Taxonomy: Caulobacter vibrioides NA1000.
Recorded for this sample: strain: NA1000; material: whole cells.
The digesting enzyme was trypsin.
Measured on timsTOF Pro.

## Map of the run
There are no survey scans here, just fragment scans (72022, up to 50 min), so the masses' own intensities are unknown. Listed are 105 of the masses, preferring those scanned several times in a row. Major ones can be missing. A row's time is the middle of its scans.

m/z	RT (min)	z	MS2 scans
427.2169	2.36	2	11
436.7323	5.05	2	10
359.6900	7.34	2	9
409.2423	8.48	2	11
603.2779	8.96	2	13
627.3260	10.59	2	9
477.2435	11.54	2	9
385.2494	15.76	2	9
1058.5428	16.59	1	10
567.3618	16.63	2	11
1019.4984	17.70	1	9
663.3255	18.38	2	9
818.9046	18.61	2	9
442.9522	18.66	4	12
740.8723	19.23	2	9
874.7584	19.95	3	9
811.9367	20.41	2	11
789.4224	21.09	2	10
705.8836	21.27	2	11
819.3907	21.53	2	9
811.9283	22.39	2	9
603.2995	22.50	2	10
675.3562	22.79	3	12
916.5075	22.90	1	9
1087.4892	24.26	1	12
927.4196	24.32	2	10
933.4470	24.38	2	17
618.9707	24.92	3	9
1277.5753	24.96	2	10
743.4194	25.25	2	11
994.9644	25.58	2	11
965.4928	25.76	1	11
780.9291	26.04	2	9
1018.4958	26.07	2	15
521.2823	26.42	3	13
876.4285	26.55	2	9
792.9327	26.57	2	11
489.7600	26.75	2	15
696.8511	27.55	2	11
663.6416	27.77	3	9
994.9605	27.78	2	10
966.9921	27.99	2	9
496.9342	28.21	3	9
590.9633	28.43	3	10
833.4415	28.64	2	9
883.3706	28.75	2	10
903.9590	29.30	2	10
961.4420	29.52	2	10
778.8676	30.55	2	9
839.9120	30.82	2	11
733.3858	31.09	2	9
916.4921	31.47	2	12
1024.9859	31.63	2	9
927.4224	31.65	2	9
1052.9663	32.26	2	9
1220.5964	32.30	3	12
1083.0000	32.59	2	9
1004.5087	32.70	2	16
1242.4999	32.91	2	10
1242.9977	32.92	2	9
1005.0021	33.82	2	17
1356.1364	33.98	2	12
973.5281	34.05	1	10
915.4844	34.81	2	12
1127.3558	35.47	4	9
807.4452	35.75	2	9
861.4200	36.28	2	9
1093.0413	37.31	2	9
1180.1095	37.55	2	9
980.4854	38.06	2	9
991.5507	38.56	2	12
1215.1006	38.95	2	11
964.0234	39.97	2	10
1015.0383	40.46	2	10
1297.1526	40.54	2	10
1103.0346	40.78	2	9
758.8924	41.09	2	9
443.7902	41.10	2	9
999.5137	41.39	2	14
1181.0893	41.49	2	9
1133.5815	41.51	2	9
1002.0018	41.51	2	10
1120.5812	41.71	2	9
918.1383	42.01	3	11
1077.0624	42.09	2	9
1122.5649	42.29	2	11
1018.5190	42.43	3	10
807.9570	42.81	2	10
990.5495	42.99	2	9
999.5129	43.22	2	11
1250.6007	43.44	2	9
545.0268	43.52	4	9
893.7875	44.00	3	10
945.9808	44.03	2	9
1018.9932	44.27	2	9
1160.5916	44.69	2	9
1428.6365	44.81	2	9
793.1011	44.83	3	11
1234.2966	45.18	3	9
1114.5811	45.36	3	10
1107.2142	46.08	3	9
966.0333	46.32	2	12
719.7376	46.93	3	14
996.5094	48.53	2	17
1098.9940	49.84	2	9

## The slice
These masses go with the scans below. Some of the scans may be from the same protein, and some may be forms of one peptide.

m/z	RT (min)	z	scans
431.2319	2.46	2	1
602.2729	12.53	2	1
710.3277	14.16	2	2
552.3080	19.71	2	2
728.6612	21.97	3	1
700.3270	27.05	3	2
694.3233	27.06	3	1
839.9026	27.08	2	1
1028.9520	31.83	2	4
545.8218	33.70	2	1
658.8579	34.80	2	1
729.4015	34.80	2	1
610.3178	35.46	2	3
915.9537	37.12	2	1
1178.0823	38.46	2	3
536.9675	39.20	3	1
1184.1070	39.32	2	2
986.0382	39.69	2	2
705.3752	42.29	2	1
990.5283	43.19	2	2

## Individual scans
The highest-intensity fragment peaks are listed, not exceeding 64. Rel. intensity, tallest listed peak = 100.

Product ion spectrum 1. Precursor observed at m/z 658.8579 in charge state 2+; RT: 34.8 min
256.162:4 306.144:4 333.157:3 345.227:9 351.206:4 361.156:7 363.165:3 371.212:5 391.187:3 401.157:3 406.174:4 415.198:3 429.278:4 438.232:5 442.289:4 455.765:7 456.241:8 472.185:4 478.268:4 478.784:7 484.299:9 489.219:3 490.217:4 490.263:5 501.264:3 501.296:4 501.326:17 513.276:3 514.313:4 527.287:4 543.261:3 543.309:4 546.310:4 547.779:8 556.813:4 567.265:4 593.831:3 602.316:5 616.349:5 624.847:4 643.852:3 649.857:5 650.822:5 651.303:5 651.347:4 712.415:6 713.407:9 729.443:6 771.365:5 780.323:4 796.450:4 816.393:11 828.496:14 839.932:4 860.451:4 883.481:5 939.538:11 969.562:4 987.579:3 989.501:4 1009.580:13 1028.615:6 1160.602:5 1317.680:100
Peak annotations:
m/z 501.326: y4
m/z 616.349: y5
m/z 729.443: y6
m/z 828.496: y7
m/z 478.784: y8++
m/z 514.313: y9++
m/z 361.156: b4
m/z 489.219: b5
m/z 816.393: b8
m/z 484.299: y4-NH3
m/z 712.415: y6-NH3
m/z 939.538: y8-NH3
m/z 1009.580: y9-H2O
m/z 472.185: b5-NH3
m/z 333.157: a4
m/z 649.857: p-H2O++
Proposed sequence: ASMAQVLDAVRR 99%
Protein: Endolytic murein transglycosylase (mltG, A0A0H3C7B6)

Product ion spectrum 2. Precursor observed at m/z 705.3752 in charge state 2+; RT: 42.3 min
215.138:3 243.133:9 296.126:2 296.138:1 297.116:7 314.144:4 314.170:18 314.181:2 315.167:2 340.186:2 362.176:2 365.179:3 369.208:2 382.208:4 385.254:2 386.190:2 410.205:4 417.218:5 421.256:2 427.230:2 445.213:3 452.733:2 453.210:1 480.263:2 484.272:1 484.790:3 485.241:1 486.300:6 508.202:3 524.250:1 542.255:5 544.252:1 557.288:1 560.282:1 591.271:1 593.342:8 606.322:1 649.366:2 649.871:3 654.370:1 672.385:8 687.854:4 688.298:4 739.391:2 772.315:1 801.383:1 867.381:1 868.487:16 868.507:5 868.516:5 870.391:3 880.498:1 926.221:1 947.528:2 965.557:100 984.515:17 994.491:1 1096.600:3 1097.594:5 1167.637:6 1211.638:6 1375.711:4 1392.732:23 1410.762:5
Peak annotations:
m/z 385.254: y3
m/z 486.300: y4
m/z 672.385: y5
m/z 868.507: y7
m/z 965.557: y8
m/z 1096.600: y9
m/z 1167.637: y10
m/z 243.133: b2
m/z 314.170: b3
m/z 445.213: b4
m/z 542.255: b5
m/z 654.370: y5-H2O
m/z 524.250: b5-H2O
m/z 215.138: a2
m/z 417.218: a4
m/z 480.263: internal PPVW
Proposed sequence: LEAMPPVWTLPR 90%
Protein: Ferritin superfamily protein (CCNA_00592, A0A0H3C532)
Apparently also in the isolation window: QANIDYLTAFVR, 2+, precursor 705.87. Ions: b3 314.144, y3 421.256, b4 427.230, y5 593.342, y8 984.515, y9 1097.594, y10 1211.638

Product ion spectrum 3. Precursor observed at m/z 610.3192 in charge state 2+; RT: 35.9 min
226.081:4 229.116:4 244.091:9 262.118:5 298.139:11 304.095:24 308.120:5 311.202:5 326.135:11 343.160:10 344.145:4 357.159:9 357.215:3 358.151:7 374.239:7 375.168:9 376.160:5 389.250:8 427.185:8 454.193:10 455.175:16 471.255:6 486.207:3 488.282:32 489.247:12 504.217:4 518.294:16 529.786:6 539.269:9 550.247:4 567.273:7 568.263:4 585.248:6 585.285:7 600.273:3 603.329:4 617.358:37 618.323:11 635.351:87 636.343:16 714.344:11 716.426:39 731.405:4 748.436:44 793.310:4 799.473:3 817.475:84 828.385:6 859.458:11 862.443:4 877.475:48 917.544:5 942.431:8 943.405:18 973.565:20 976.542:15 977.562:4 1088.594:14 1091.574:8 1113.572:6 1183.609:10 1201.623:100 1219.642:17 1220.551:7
Peak annotations:
m/z 389.250: y3
m/z 518.294: y4
m/z 617.358: y5
m/z 716.426: y6
m/z 817.475: y7
m/z 973.565: y9
m/z 1088.594: y10
m/z 304.095: b3
m/z 504.217: b5
m/z 799.473: y7-H2O
m/z 486.207: b5-H2O
m/z 357.215: internal GVTV
Proposed sequence: MDGVTVVETLR 99%
Protein: Two-component response regulator (CCNA_02845, A0A0H3CD88)
Apparently also in the isolation window: QDVEIFNNLK, 2+, precursor 610.32. Ions: b2 244.091, b3 343.160, y3 374.239, y4 488.282, b5 585.285, y5 635.351, y6 748.436, y7 877.475, y8 976.542, y9 1091.574

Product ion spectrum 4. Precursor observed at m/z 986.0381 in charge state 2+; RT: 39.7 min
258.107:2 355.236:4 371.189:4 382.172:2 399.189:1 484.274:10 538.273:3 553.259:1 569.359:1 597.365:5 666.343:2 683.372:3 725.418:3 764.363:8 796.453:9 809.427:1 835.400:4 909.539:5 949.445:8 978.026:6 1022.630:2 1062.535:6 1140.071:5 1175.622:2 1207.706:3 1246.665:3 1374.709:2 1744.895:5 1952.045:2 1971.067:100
Peak annotations:
m/z 382.172: y3
m/z 538.273: y4
m/z 764.363: y6
m/z 835.400: y7
m/z 949.445: y8
m/z 1062.535: y9
m/z 1175.622: y10
m/z 1246.665: y11
m/z 1374.709: y12
m/z 1744.895: y15
m/z 355.236: b3
m/z 484.274: b4
m/z 597.365: b5
m/z 725.418: b6
m/z 796.453: b7
m/z 909.539: b8
m/z 1022.630: b9
m/z 1207.706: b11
m/z 1971.067: p
m/z 371.189: internal IQE
Proposed sequence: LIQEIQAIINAPERPEH 99%
Protein: Uncharacterized protein (CCNA_00020, A0A0H3C3L3)

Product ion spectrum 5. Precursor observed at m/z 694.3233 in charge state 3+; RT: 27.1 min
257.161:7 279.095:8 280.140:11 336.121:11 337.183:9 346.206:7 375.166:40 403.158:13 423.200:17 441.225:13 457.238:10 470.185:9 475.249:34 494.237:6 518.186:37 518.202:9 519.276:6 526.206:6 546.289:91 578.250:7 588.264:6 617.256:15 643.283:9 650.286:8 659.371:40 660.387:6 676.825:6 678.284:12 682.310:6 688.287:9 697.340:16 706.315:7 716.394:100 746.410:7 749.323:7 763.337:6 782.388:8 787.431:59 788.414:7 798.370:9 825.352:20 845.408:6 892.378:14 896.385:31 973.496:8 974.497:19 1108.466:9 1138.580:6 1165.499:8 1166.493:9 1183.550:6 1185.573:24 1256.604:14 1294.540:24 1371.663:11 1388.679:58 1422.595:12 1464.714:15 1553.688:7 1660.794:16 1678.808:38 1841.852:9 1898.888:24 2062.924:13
Peak annotations:
m/z 346.206: y3
m/z 475.249: y4
m/z 546.289: y5
m/z 659.371: y6
m/z 716.394: y7
m/z 787.431: y8
m/z 973.496: y10
m/z 1185.573: y12
m/z 1256.604: y13
m/z 697.340: y14++
m/z 1464.714: y15
m/z 782.388: y16++
m/z 1678.808: y17
m/z 1841.852: y18
m/z 1898.888: y19
m/z 403.158: b4
m/z 518.186: b5
m/z 617.256: b6
m/z 688.287: b7
m/z 825.352: b8
m/z 896.385: b9
m/z 1108.466: b11
m/z 1165.499: b12
m/z 1294.540: b13
m/z 1422.595: b15
m/z 257.161: y2-H2O
m/z 457.238: y4-H2O
m/z 1660.794: y17-H2O
m/z 375.166: a4
m/z 279.095: internal YD
m/z 280.140: internal AHA
m/z 336.121: internal GYD
m/z 423.200: internal DVAH
m/z 470.185: internal PDGEA
m/z 1166.493: b12 isotope
Proposed sequence: [Glu->pyro-Glu]-EAGYDVAHAPDGEAGLAEAQK 70%
Protein: Two-component response regulator (CCNA_02845, A0A0H3CD88), if the peptide is right

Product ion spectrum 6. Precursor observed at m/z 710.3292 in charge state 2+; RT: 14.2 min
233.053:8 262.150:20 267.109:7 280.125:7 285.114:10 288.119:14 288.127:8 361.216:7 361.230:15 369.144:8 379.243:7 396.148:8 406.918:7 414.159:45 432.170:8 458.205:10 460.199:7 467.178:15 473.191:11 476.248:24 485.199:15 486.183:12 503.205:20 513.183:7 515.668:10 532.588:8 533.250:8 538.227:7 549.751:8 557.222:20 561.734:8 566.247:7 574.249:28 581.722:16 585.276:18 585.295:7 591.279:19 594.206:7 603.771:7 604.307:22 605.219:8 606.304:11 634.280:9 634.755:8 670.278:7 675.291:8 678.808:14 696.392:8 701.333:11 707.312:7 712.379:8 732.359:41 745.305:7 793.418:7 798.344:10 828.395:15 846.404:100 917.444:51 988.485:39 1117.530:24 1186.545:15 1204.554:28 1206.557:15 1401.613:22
Peak annotations:
m/z 262.150: y2
m/z 361.216: y3
m/z 476.248: y4
m/z 604.307: y5
m/z 732.359: y7
m/z 846.404: y8
m/z 917.444: y9
m/z 988.485: y10
m/z 1117.530: y11
m/z 1204.554: y12
m/z 432.170: b4
m/z 503.205: b5
m/z 574.249: b6
m/z 745.305: b8
m/z 828.395: y8-H2O
m/z 1186.545: y12-H2O
m/z 414.159: b4-H2O
m/z 485.199: b5-H2O
m/z 486.183: b5-NH3
m/z 557.222: b6-NH3
m/z 670.278: b7-H2O
m/z 798.344: b9-H2O
m/z 701.333: p-H2O++
m/z 288.119: internal SEA
Proposed sequence: NTSEAANGAQDVSR 99%
Protein: Methyl-accepting chemotaxis protein (CCNA_00629, A0A0H3C572)

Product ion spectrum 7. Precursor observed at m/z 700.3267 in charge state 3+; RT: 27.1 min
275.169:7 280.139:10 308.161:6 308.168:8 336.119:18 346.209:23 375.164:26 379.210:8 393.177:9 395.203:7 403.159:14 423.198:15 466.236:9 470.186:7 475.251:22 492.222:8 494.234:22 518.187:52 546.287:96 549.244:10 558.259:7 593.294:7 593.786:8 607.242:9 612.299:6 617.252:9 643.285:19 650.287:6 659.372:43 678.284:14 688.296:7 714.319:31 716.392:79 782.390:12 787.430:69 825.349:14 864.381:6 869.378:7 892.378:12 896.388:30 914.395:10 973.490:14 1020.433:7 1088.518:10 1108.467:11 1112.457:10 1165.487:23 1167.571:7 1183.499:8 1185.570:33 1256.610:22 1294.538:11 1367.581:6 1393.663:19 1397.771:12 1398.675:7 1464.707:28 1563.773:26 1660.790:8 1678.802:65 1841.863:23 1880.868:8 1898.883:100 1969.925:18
Peak annotations:
m/z 275.169: y2
m/z 346.209: y3
m/z 475.251: y4
m/z 546.287: y5
m/z 659.372: y6
m/z 716.392: y7
m/z 787.430: y8
m/z 973.490: y10
m/z 1088.518: y11
m/z 1185.570: y12
m/z 593.294: y12++
m/z 1256.610: y13
m/z 1393.663: y14
m/z 1464.707: y15
m/z 1563.773: y16
m/z 782.390: y16++
m/z 1678.802: y17
m/z 1841.863: y18
m/z 1898.883: y19
m/z 1969.925: y20
m/z 914.395: b9
m/z 1183.499: b12
m/z 1167.571: y12-H2O
m/z 1660.790: y17-H2O
m/z 1880.868: y19-H2O
m/z 403.159: b4-H2O
m/z 518.187: b5-H2O
m/z 617.252: b6-H2O
m/z 688.296: b7-H2O
m/z 825.349: b8-H2O
m/z 896.388: b9-H2O
m/z 1108.467: b11-H2O
m/z 1165.487: b12-H2O
m/z 1294.538: b13-H2O
m/z 280.139: internal AHA
m/z 336.119: internal GYD
m/z 379.210: internal VAHA
m/z 423.198: internal DVAH
m/z 470.186: internal PDGEA
Proposed sequence: EAGYDVAHAPDGEAGLAEAQK 99%
Protein: Two-component response regulator (CCNA_02845, A0A0H3CD88)

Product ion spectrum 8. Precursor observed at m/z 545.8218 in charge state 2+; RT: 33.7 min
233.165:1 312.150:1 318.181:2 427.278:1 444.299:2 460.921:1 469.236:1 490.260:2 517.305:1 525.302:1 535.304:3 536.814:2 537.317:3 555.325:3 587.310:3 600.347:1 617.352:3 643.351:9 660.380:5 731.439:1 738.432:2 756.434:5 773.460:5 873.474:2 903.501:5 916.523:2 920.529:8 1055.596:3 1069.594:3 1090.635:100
Peak annotations:
m/z 444.299: y3
m/z 660.380: y5
m/z 773.460: y6
m/z 920.529: y7
m/z 517.305: y8++
m/z 318.181: b3
m/z 916.523: b8
m/z 427.278: y3-NH3
m/z 643.351: y5-NH3
m/z 756.434: y6-NH3
m/z 903.501: y7-NH3
m/z 536.814: p-H2O++
m/z 1090.635: p
m/z 537.317: p-H2O++ isotope
Proposed sequence: GIFLSELRR 99%
Protein: Endolytic murein transglycosylase (mltG, A0A0H3C7B6)

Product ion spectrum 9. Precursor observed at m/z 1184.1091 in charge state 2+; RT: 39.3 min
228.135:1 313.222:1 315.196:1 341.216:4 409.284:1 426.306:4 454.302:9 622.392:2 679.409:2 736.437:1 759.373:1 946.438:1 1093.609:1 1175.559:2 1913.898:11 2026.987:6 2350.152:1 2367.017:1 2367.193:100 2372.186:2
Peak annotations:
m/z 759.373: y7
m/z 1913.898: y21
m/z 2026.987: y22
m/z 228.135: b3
m/z 341.216: b4
m/z 454.302: b5
m/z 622.392: b7
m/z 679.409: b8
m/z 736.437: b9
m/z 1093.609: b14
m/z 313.222: a4
m/z 426.306: a5
m/z 2367.193: p
Proposed sequence: GGLILPAGGGATGATLDADC[Carbamidomethyl]LGNPAK 90%
Protein: Cytochrome c family protein (CCNA_00593, A0A0H3C5U3)

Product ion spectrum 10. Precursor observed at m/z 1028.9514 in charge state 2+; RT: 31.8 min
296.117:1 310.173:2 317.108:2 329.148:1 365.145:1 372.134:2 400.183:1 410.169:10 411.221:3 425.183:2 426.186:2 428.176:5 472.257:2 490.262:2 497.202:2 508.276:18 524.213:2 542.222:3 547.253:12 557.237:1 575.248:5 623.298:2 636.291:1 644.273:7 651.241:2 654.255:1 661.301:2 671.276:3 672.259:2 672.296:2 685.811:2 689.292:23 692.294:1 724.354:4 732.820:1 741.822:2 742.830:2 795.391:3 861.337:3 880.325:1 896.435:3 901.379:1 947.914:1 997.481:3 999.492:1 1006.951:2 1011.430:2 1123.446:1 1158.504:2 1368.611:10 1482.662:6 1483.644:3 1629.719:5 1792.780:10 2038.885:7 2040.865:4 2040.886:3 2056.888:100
Peak annotations:
m/z 310.173: y2
m/z 411.221: y3
m/z 508.276: y4
m/z 623.298: y5
m/z 724.354: y6
m/z 795.391: y7
m/z 896.435: y8
m/z 997.481: y9
m/z 636.291: y11++
m/z 1368.611: y12
m/z 1482.662: y13
m/z 741.822: y13++
m/z 1629.719: y14
m/z 1792.780: y15
m/z 428.176: b3
m/z 575.248: b4
m/z 689.292: b5
m/z 490.262: y4-H2O
m/z 732.820: y13-H2O++
m/z 410.169: b3-H2O
m/z 557.237: b4-H2O
m/z 671.276: b5-H2O
m/z 672.259: b5-NH3
m/z 400.183: a3
m/z 547.253: a4
m/z 661.301: a5
m/z 2056.888: p
m/z 372.134: internal PNC[Carbamidomethyl]
m/z 425.183: internal YFN
Proposed sequence: YTYFNPNC[Carbamidomethyl]TTATDPTYK 99%
Protein: Cytochrome c family protein (CCNA_00593, A0A0H3C5U3)

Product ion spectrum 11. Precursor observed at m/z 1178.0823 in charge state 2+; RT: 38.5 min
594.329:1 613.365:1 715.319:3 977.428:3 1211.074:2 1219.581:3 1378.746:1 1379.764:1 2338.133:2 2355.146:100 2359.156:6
Peak annotations:
m/z 1378.746: y12
m/z 715.319: b5
m/z 977.428: b7
m/z 594.329: y5-NH3
m/z 2355.146: p
Proposed sequence: VWEYHFDPQTNVIDVHISR 60%
Protein: Two-component response regulator (CCNA_02845, A0A0H3CD88), if the peptide is right

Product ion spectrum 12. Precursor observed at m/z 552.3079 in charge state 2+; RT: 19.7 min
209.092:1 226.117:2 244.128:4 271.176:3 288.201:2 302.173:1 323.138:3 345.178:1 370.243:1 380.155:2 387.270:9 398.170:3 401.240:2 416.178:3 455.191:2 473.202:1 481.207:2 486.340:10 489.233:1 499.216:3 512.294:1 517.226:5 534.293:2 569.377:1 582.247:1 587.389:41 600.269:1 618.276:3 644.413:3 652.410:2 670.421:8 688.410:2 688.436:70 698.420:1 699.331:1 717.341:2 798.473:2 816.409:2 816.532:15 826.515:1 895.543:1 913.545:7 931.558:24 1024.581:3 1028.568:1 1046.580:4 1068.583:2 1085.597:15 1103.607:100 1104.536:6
Peak annotations:
m/z 288.201: y2
m/z 387.270: y3
m/z 486.340: y4
m/z 587.389: y5
m/z 688.436: y6
m/z 816.532: y7
m/z 931.558: y8
m/z 1046.580: y9
m/z 416.178: b4
m/z 517.226: b5
m/z 618.276: b6
m/z 717.341: b7
m/z 816.409: b8
m/z 271.176: y2-NH3
m/z 370.243: y3-NH3
m/z 569.377: y5-H2O
m/z 670.421: y6-H2O
m/z 913.545: y8-H2O
m/z 1028.568: y9-H2O
m/z 398.170: b4-H2O
m/z 499.216: b5-H2O
m/z 600.269: b6-H2O
m/z 699.331: b7-H2O
m/z 489.233: a5
m/z 1103.607: p
m/z 244.128: internal DK
m/z 302.173: internal TTV
m/z 345.178: internal DKT
m/z 401.240: internal TTVV
Proposed sequence: GDDKTTVVLR 95%
Protein: Endolytic murein transglycosylase (mltG, A0A0H3C7B6)

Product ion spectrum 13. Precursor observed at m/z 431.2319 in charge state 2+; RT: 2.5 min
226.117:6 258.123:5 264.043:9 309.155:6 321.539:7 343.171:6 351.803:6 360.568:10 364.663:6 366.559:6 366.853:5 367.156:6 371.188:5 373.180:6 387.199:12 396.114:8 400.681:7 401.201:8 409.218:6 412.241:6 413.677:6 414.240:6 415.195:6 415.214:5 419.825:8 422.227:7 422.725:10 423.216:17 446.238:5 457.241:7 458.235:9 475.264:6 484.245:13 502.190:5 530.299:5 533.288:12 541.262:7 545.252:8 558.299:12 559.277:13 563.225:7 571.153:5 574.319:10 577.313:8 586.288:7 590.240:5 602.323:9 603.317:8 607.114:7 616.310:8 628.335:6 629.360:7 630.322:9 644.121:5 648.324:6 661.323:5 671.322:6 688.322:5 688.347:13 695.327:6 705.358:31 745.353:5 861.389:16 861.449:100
Peak annotations:
m/z 475.264: y5
m/z 705.358: y7
m/z 387.199: b3
m/z 458.235: b4
m/z 559.277: b5
m/z 630.322: b6
m/z 558.299: y6-H2O
m/z 688.322: y7-NH3
m/z 541.262: b5-H2O
m/z 602.323: a6
m/z 422.227: p-H2O++
m/z 422.725: p-NH3++
m/z 861.449: p
Proposed sequence: RETATAGR 98%
Protein: Endolytic murein transglycosylase (mltG, A0A0H3C7B6)

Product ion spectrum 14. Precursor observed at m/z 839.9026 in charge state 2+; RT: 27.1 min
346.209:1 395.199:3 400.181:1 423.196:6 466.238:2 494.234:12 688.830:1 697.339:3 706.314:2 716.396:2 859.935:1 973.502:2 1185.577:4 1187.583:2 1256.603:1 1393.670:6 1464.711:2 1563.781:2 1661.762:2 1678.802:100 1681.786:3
Relative to scan 7, the neutral mass is about 420.17 Da lighter. Recurring here: scan 7's y3, y7, y10, y12, y13, y14, y15 and y16. Shifted by that mass: scan 7's b9 to 494.234 (b5 here).
Peak annotations:
m/z 346.209: y3
m/z 716.396: y7
m/z 973.502: y10
m/z 1185.577: y12
m/z 1256.603: y13
m/z 1393.670: y14
m/z 697.339: y14++
m/z 1464.711: y15
m/z 1563.781: y16
m/z 423.196: b4
m/z 494.234: b5
m/z 706.314: b7
m/z 688.830: y14-NH3++
m/z 466.238: a5
m/z 1678.802: p
m/z 400.181: internal AEAQ
Proposed sequence: DVAHAPDGEAGLAEAQK 99%
Protein: Two-component response regulator (CCNA_02845, A0A0H3CD88)

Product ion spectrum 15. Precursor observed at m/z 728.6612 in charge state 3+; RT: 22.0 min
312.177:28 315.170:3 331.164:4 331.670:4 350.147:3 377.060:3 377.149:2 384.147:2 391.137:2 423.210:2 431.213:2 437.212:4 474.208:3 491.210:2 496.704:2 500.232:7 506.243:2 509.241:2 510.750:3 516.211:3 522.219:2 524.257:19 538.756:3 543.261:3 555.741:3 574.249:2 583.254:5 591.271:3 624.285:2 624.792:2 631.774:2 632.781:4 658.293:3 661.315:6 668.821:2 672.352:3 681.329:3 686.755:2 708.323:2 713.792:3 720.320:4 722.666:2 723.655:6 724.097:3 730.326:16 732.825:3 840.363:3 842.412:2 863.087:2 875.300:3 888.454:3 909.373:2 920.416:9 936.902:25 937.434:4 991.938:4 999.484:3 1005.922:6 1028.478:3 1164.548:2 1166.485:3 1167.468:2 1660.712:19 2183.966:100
Peak annotations:
m/z 312.177: y2
m/z 524.257: y4
m/z 661.315: y5
m/z 331.164: y5++
m/z 920.416: y7
m/z 538.756: y9++
m/z 732.825: y13++
m/z 500.232: b4
m/z 720.320: b6
m/z 583.254: b11++
m/z 632.781: b12++
m/z 1660.712: b15
m/z 936.902: b17++
m/z 506.243: y4-H2O
m/z 574.249: b11-H2O++
m/z 722.666: p-H2O+++
m/z 2183.966: p
m/z 350.147: internal HPD
Proposed sequence: MRPDGYTEASGVC[Carbamidomethyl]VHPDHR 90%
Protein: Acetyltransferase (CCNA_02731, A0A0H3CCY3)

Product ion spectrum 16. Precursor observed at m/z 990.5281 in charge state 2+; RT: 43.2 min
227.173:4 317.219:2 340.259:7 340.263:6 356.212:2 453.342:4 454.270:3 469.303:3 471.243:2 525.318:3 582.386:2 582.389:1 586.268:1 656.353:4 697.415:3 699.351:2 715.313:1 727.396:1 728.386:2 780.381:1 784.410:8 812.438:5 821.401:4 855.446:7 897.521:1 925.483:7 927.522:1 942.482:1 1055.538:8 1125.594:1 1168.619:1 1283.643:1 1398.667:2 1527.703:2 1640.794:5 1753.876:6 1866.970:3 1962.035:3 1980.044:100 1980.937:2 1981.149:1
Peak annotations:
m/z 317.219: y3
m/z 454.270: y4
m/z 525.318: y5
m/z 656.353: y6
m/z 727.396: y7
m/z 784.410: y8
m/z 855.446: y9
m/z 1055.538: y11
m/z 1168.619: y12
m/z 1283.643: y13
m/z 1398.667: y14
m/z 1527.703: y15
m/z 1640.794: y16
m/z 1753.876: y17
m/z 1866.970: y18
m/z 227.173: b2
m/z 340.259: b3
m/z 453.342: b4
m/z 582.386: b5
m/z 697.415: b6
m/z 812.438: b7
m/z 1125.594: b10
m/z 925.483: y18-NH3++
m/z 1980.044: p
m/z 469.303: internal LIIE
m/z 471.243: internal IIED
Proposed sequence: ILIIEDDLEAAGAMAHGLK 99%
Protein: Two-component response regulator (CCNA_02845, A0A0H3CD88)

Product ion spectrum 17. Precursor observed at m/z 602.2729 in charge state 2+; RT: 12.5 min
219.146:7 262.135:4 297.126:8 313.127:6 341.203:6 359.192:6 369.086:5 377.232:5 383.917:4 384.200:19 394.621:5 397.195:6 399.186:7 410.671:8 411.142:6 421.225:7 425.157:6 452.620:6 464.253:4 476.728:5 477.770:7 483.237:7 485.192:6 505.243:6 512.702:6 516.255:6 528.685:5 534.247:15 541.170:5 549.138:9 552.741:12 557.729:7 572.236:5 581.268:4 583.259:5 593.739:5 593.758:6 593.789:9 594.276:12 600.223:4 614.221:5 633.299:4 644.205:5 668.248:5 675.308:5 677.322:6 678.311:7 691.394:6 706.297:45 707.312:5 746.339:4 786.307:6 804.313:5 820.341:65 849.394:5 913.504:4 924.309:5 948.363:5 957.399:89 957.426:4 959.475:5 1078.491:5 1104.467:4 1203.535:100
Peak annotations:
m/z 534.247: y4
m/z 706.297: y6
m/z 820.341: y7
m/z 410.671: y7++
m/z 957.399: y8
m/z 1104.467: y9
m/z 552.741: y9++
m/z 384.200: b3
m/z 219.146: a2
m/z 593.758: p-NH3++
m/z 1203.535: p
Proposed sequence: VFHNGDEETR 99%
Protein: Lipoprotein-releasing system ATP-binding protein LolD 1 (lolD1, Q9A9P4)

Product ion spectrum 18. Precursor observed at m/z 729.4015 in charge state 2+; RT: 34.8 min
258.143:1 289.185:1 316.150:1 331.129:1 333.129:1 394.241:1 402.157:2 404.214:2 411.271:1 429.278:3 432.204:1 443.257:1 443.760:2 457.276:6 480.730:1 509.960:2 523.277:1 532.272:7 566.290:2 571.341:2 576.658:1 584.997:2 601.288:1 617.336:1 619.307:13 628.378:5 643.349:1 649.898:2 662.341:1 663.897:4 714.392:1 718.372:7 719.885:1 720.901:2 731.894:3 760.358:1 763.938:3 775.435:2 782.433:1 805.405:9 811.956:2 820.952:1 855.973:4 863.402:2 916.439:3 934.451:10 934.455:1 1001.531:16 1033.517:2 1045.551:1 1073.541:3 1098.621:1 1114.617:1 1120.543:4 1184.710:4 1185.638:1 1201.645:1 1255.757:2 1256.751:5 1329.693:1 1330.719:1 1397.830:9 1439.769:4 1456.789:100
Peak annotations:
m/z 662.341: y6
m/z 775.435: y7
m/z 1001.531: y9
m/z 1114.617: y10
m/z 1201.645: y11
m/z 1329.693: y13
m/z 457.276: b5
m/z 720.901: p-NH3++
Proposed sequence: KGASLPEIASSLER 90%
Protein: Endolytic murein transglycosylase (mltG, A0A0H3C7B6)
Apparently also in the isolation window: KVITVRPTAFAAAAEGGSASVESVSGADAAK, 4+, precursor 730.39. Ions: y3 289.185, y4 404.214, y6 532.272, y7 619.307, y8 718.372, y9 805.405, y10 934.451, y11 1033.517, y12 1120.543, b12 1255.757, b14 1397.830

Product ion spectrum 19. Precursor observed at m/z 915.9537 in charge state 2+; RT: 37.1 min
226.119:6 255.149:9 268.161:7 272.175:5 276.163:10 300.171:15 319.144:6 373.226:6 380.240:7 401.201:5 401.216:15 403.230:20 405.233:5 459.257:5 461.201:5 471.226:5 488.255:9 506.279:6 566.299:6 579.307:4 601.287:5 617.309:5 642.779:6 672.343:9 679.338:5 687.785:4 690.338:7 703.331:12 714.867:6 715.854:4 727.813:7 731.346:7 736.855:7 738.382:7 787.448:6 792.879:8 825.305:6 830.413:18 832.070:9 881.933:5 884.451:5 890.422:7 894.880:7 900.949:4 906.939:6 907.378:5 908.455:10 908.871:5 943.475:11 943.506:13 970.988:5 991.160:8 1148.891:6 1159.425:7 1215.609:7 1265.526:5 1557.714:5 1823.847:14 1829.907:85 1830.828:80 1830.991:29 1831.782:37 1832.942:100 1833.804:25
Peak annotations:
m/z 403.230: y3
m/z 566.299: y4
m/z 830.413: y6
m/z 943.475: y7
m/z 1215.609: y10
m/z 672.343: y11++
m/z 715.854: y12++
m/z 300.171: b2
m/z 401.216: b3
m/z 488.255: b4
m/z 703.331: b6
m/z 1557.714: b13
m/z 272.175: a2
m/z 373.226: a3
m/z 906.939: p-H2O++
Proposed sequence: WLTSQSGQLTYYEVR 99%
Protein: Cytochrome c family protein (CCNA_00593, A0A0H3C5U3)

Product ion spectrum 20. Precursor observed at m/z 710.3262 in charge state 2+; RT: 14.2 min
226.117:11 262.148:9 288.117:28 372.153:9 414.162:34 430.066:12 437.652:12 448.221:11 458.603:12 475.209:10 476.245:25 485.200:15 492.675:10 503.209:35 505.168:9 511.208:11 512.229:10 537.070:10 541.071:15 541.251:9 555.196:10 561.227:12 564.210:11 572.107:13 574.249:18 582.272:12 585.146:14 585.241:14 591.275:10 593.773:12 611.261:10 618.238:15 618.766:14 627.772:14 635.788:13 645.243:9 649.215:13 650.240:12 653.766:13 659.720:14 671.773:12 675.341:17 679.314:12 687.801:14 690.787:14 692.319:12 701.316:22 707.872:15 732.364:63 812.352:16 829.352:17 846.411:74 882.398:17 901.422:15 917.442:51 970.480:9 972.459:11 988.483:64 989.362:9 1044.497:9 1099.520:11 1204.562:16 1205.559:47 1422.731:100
Same precursor as scan 6 and at about the same time. The peaks in common include scan 6's b6, y2, y4, y7, y8, y9, y10 and y12.
Peak annotations:
m/z 262.148: y2
m/z 476.245: y4
m/z 675.341: y6
m/z 732.364: y7
m/z 846.411: y8
m/z 917.442: y9
m/z 988.483: y10
m/z 1204.562: y12
m/z 503.209: b5
m/z 574.249: b6
m/z 970.480: y10-H2O
m/z 1099.520: y11-H2O
m/z 593.773: y12-H2O++
m/z 414.162: b4-H2O
m/z 485.200: b5-H2O
m/z 701.316: p-H2O++
m/z 288.117: internal SEA
m/z 372.153: internal GAQD
Proposed sequence: NTSEAANGAQDVSR 99%
Protein: Methyl-accepting chemotaxis protein (CCNA_00629, A0A0H3C572)

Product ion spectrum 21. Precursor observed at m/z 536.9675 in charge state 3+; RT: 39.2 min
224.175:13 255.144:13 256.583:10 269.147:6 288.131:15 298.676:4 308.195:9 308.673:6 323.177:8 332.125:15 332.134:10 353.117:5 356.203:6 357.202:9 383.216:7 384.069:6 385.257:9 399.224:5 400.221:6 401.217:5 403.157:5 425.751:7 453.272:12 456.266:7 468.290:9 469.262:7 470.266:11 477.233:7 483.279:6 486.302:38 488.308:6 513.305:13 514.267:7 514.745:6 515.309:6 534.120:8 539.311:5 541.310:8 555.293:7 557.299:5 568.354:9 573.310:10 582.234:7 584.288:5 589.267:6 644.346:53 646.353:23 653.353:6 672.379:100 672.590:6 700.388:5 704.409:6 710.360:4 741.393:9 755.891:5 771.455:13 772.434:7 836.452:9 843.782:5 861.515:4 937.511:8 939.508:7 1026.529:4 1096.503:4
Against scan 2, this peptide measures about 199.14 Da heavier. Recurring here: that scan's y3, y4 and y5. Shifted by that mass: that scan's b3 to 513.305 (b5 here), b4 to 644.346 (b6 here), b5 to 741.393 (b7 here).
Peak annotations:
m/z 385.257: y3
m/z 486.302: y4
m/z 672.379: y5
m/z 771.455: y6
m/z 483.279: y8++
m/z 513.305: b5
m/z 644.346: b6
m/z 741.393: b7
m/z 937.511: b9
m/z 469.262: b9++
m/z 255.144: y2-NH3
m/z 468.290: y4-H2O
m/z 425.751: y7-H2O++
m/z 288.131: internal WT
m/z 332.125: internal EAM
m/z 401.217: internal WTL
Proposed sequence: AKLEAMPPVWTLPR 99%
Protein: Ferritin superfamily protein (CCNA_00592, A0A0H3C532)

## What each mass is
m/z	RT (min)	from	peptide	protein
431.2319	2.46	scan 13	RETATAGR	mltG
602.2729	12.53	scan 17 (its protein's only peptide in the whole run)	VFHNGDEETR	lolD1 (rests on one peptide)
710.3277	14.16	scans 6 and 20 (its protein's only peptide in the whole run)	NTSEAANGAQDVSR	Methyl-accepting chemotaxis protein (A0A0H3C572) (rests on one peptide)
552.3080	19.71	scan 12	GDDKTTVVLR	mltG
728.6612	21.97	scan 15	MRPDGYTEASGVC[Carbamidomethyl]VHPDHR	Acetyltransferase (A0A0H3CCY3)
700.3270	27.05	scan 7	EAGYDVAHAPDGEAGLAEAQK	Two-component response regulator (A0A0H3CD88)
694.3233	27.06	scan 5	[Glu->pyro-Glu]-EAGYDVAHAPDGEAGLAEAQK (uncertain)	Two-component response regulator (A0A0H3CD88), if the peptide is right
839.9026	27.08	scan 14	DVAHAPDGEAGLAEAQK	Two-component response regulator (A0A0H3CD88)
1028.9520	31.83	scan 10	YTYFNPNC[Carbamidomethyl]TTATDPTYK	Cytochrome c family protein (A0A0H3C5U3)
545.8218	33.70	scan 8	GIFLSELRR	mltG
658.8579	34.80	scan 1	ASMAQVLDAVRR	mltG
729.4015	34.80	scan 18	KGASLPEIASSLER	mltG
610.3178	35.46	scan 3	MDGVTVVETLR	Two-component response regulator (A0A0H3CD88)
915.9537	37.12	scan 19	WLTSQSGQLTYYEVR	Cytochrome c family protein (A0A0H3C5U3)
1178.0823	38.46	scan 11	VWEYHFDPQTNVIDVHISR (uncertain)	Two-component response regulator (A0A0H3CD88), if the peptide is right
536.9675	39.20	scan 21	AKLEAMPPVWTLPR	Ferritin superfamily protein (A0A0H3C532)
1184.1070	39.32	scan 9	GGLILPAGGGATGATLDADC[Carbamidomethyl]LGNPAK	Cytochrome c family protein (A0A0H3C5U3)
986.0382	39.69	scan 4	LIQEIQAIINAPERPEH	Uncharacterized protein (A0A0H3C3L3)
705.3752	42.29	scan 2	LEAMPPVWTLPR	Ferritin superfamily protein (A0A0H3C532)
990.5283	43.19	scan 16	ILIIEDDLEAAGAMAHGLK	Two-component response regulator (A0A0H3CD88)

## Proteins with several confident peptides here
- Scans 1, 8, 12, 13 and 18: 5 peptides of Endolytic murein transglycosylase (mltG, A0A0H3C7B6). These scans cover residues 19-26, 63-86, 120-131 and 272-280 of its 366 residues.
- Scans 2 and 21: 2 peptides of Ferritin superfamily protein (CCNA_00592, A0A0H3C532). These scans cover residues 35-48 of its 355 residues.
- Scans 3, 7, 14 and 16: 4 peptides of Two-component response regulator (CCNA_02845, A0A0H3CD88). These scans cover residues 3-42 and 57-67 of its 223 residues. Scans 5 and 11 may belong here too.
- Scans 9, 10 and 19: 3 peptides of Cytochrome c family protein (CCNA_00593, A0A0H3C5U3). These scans cover residues 172-186, 222-247 and 347-363 of its 527 residues.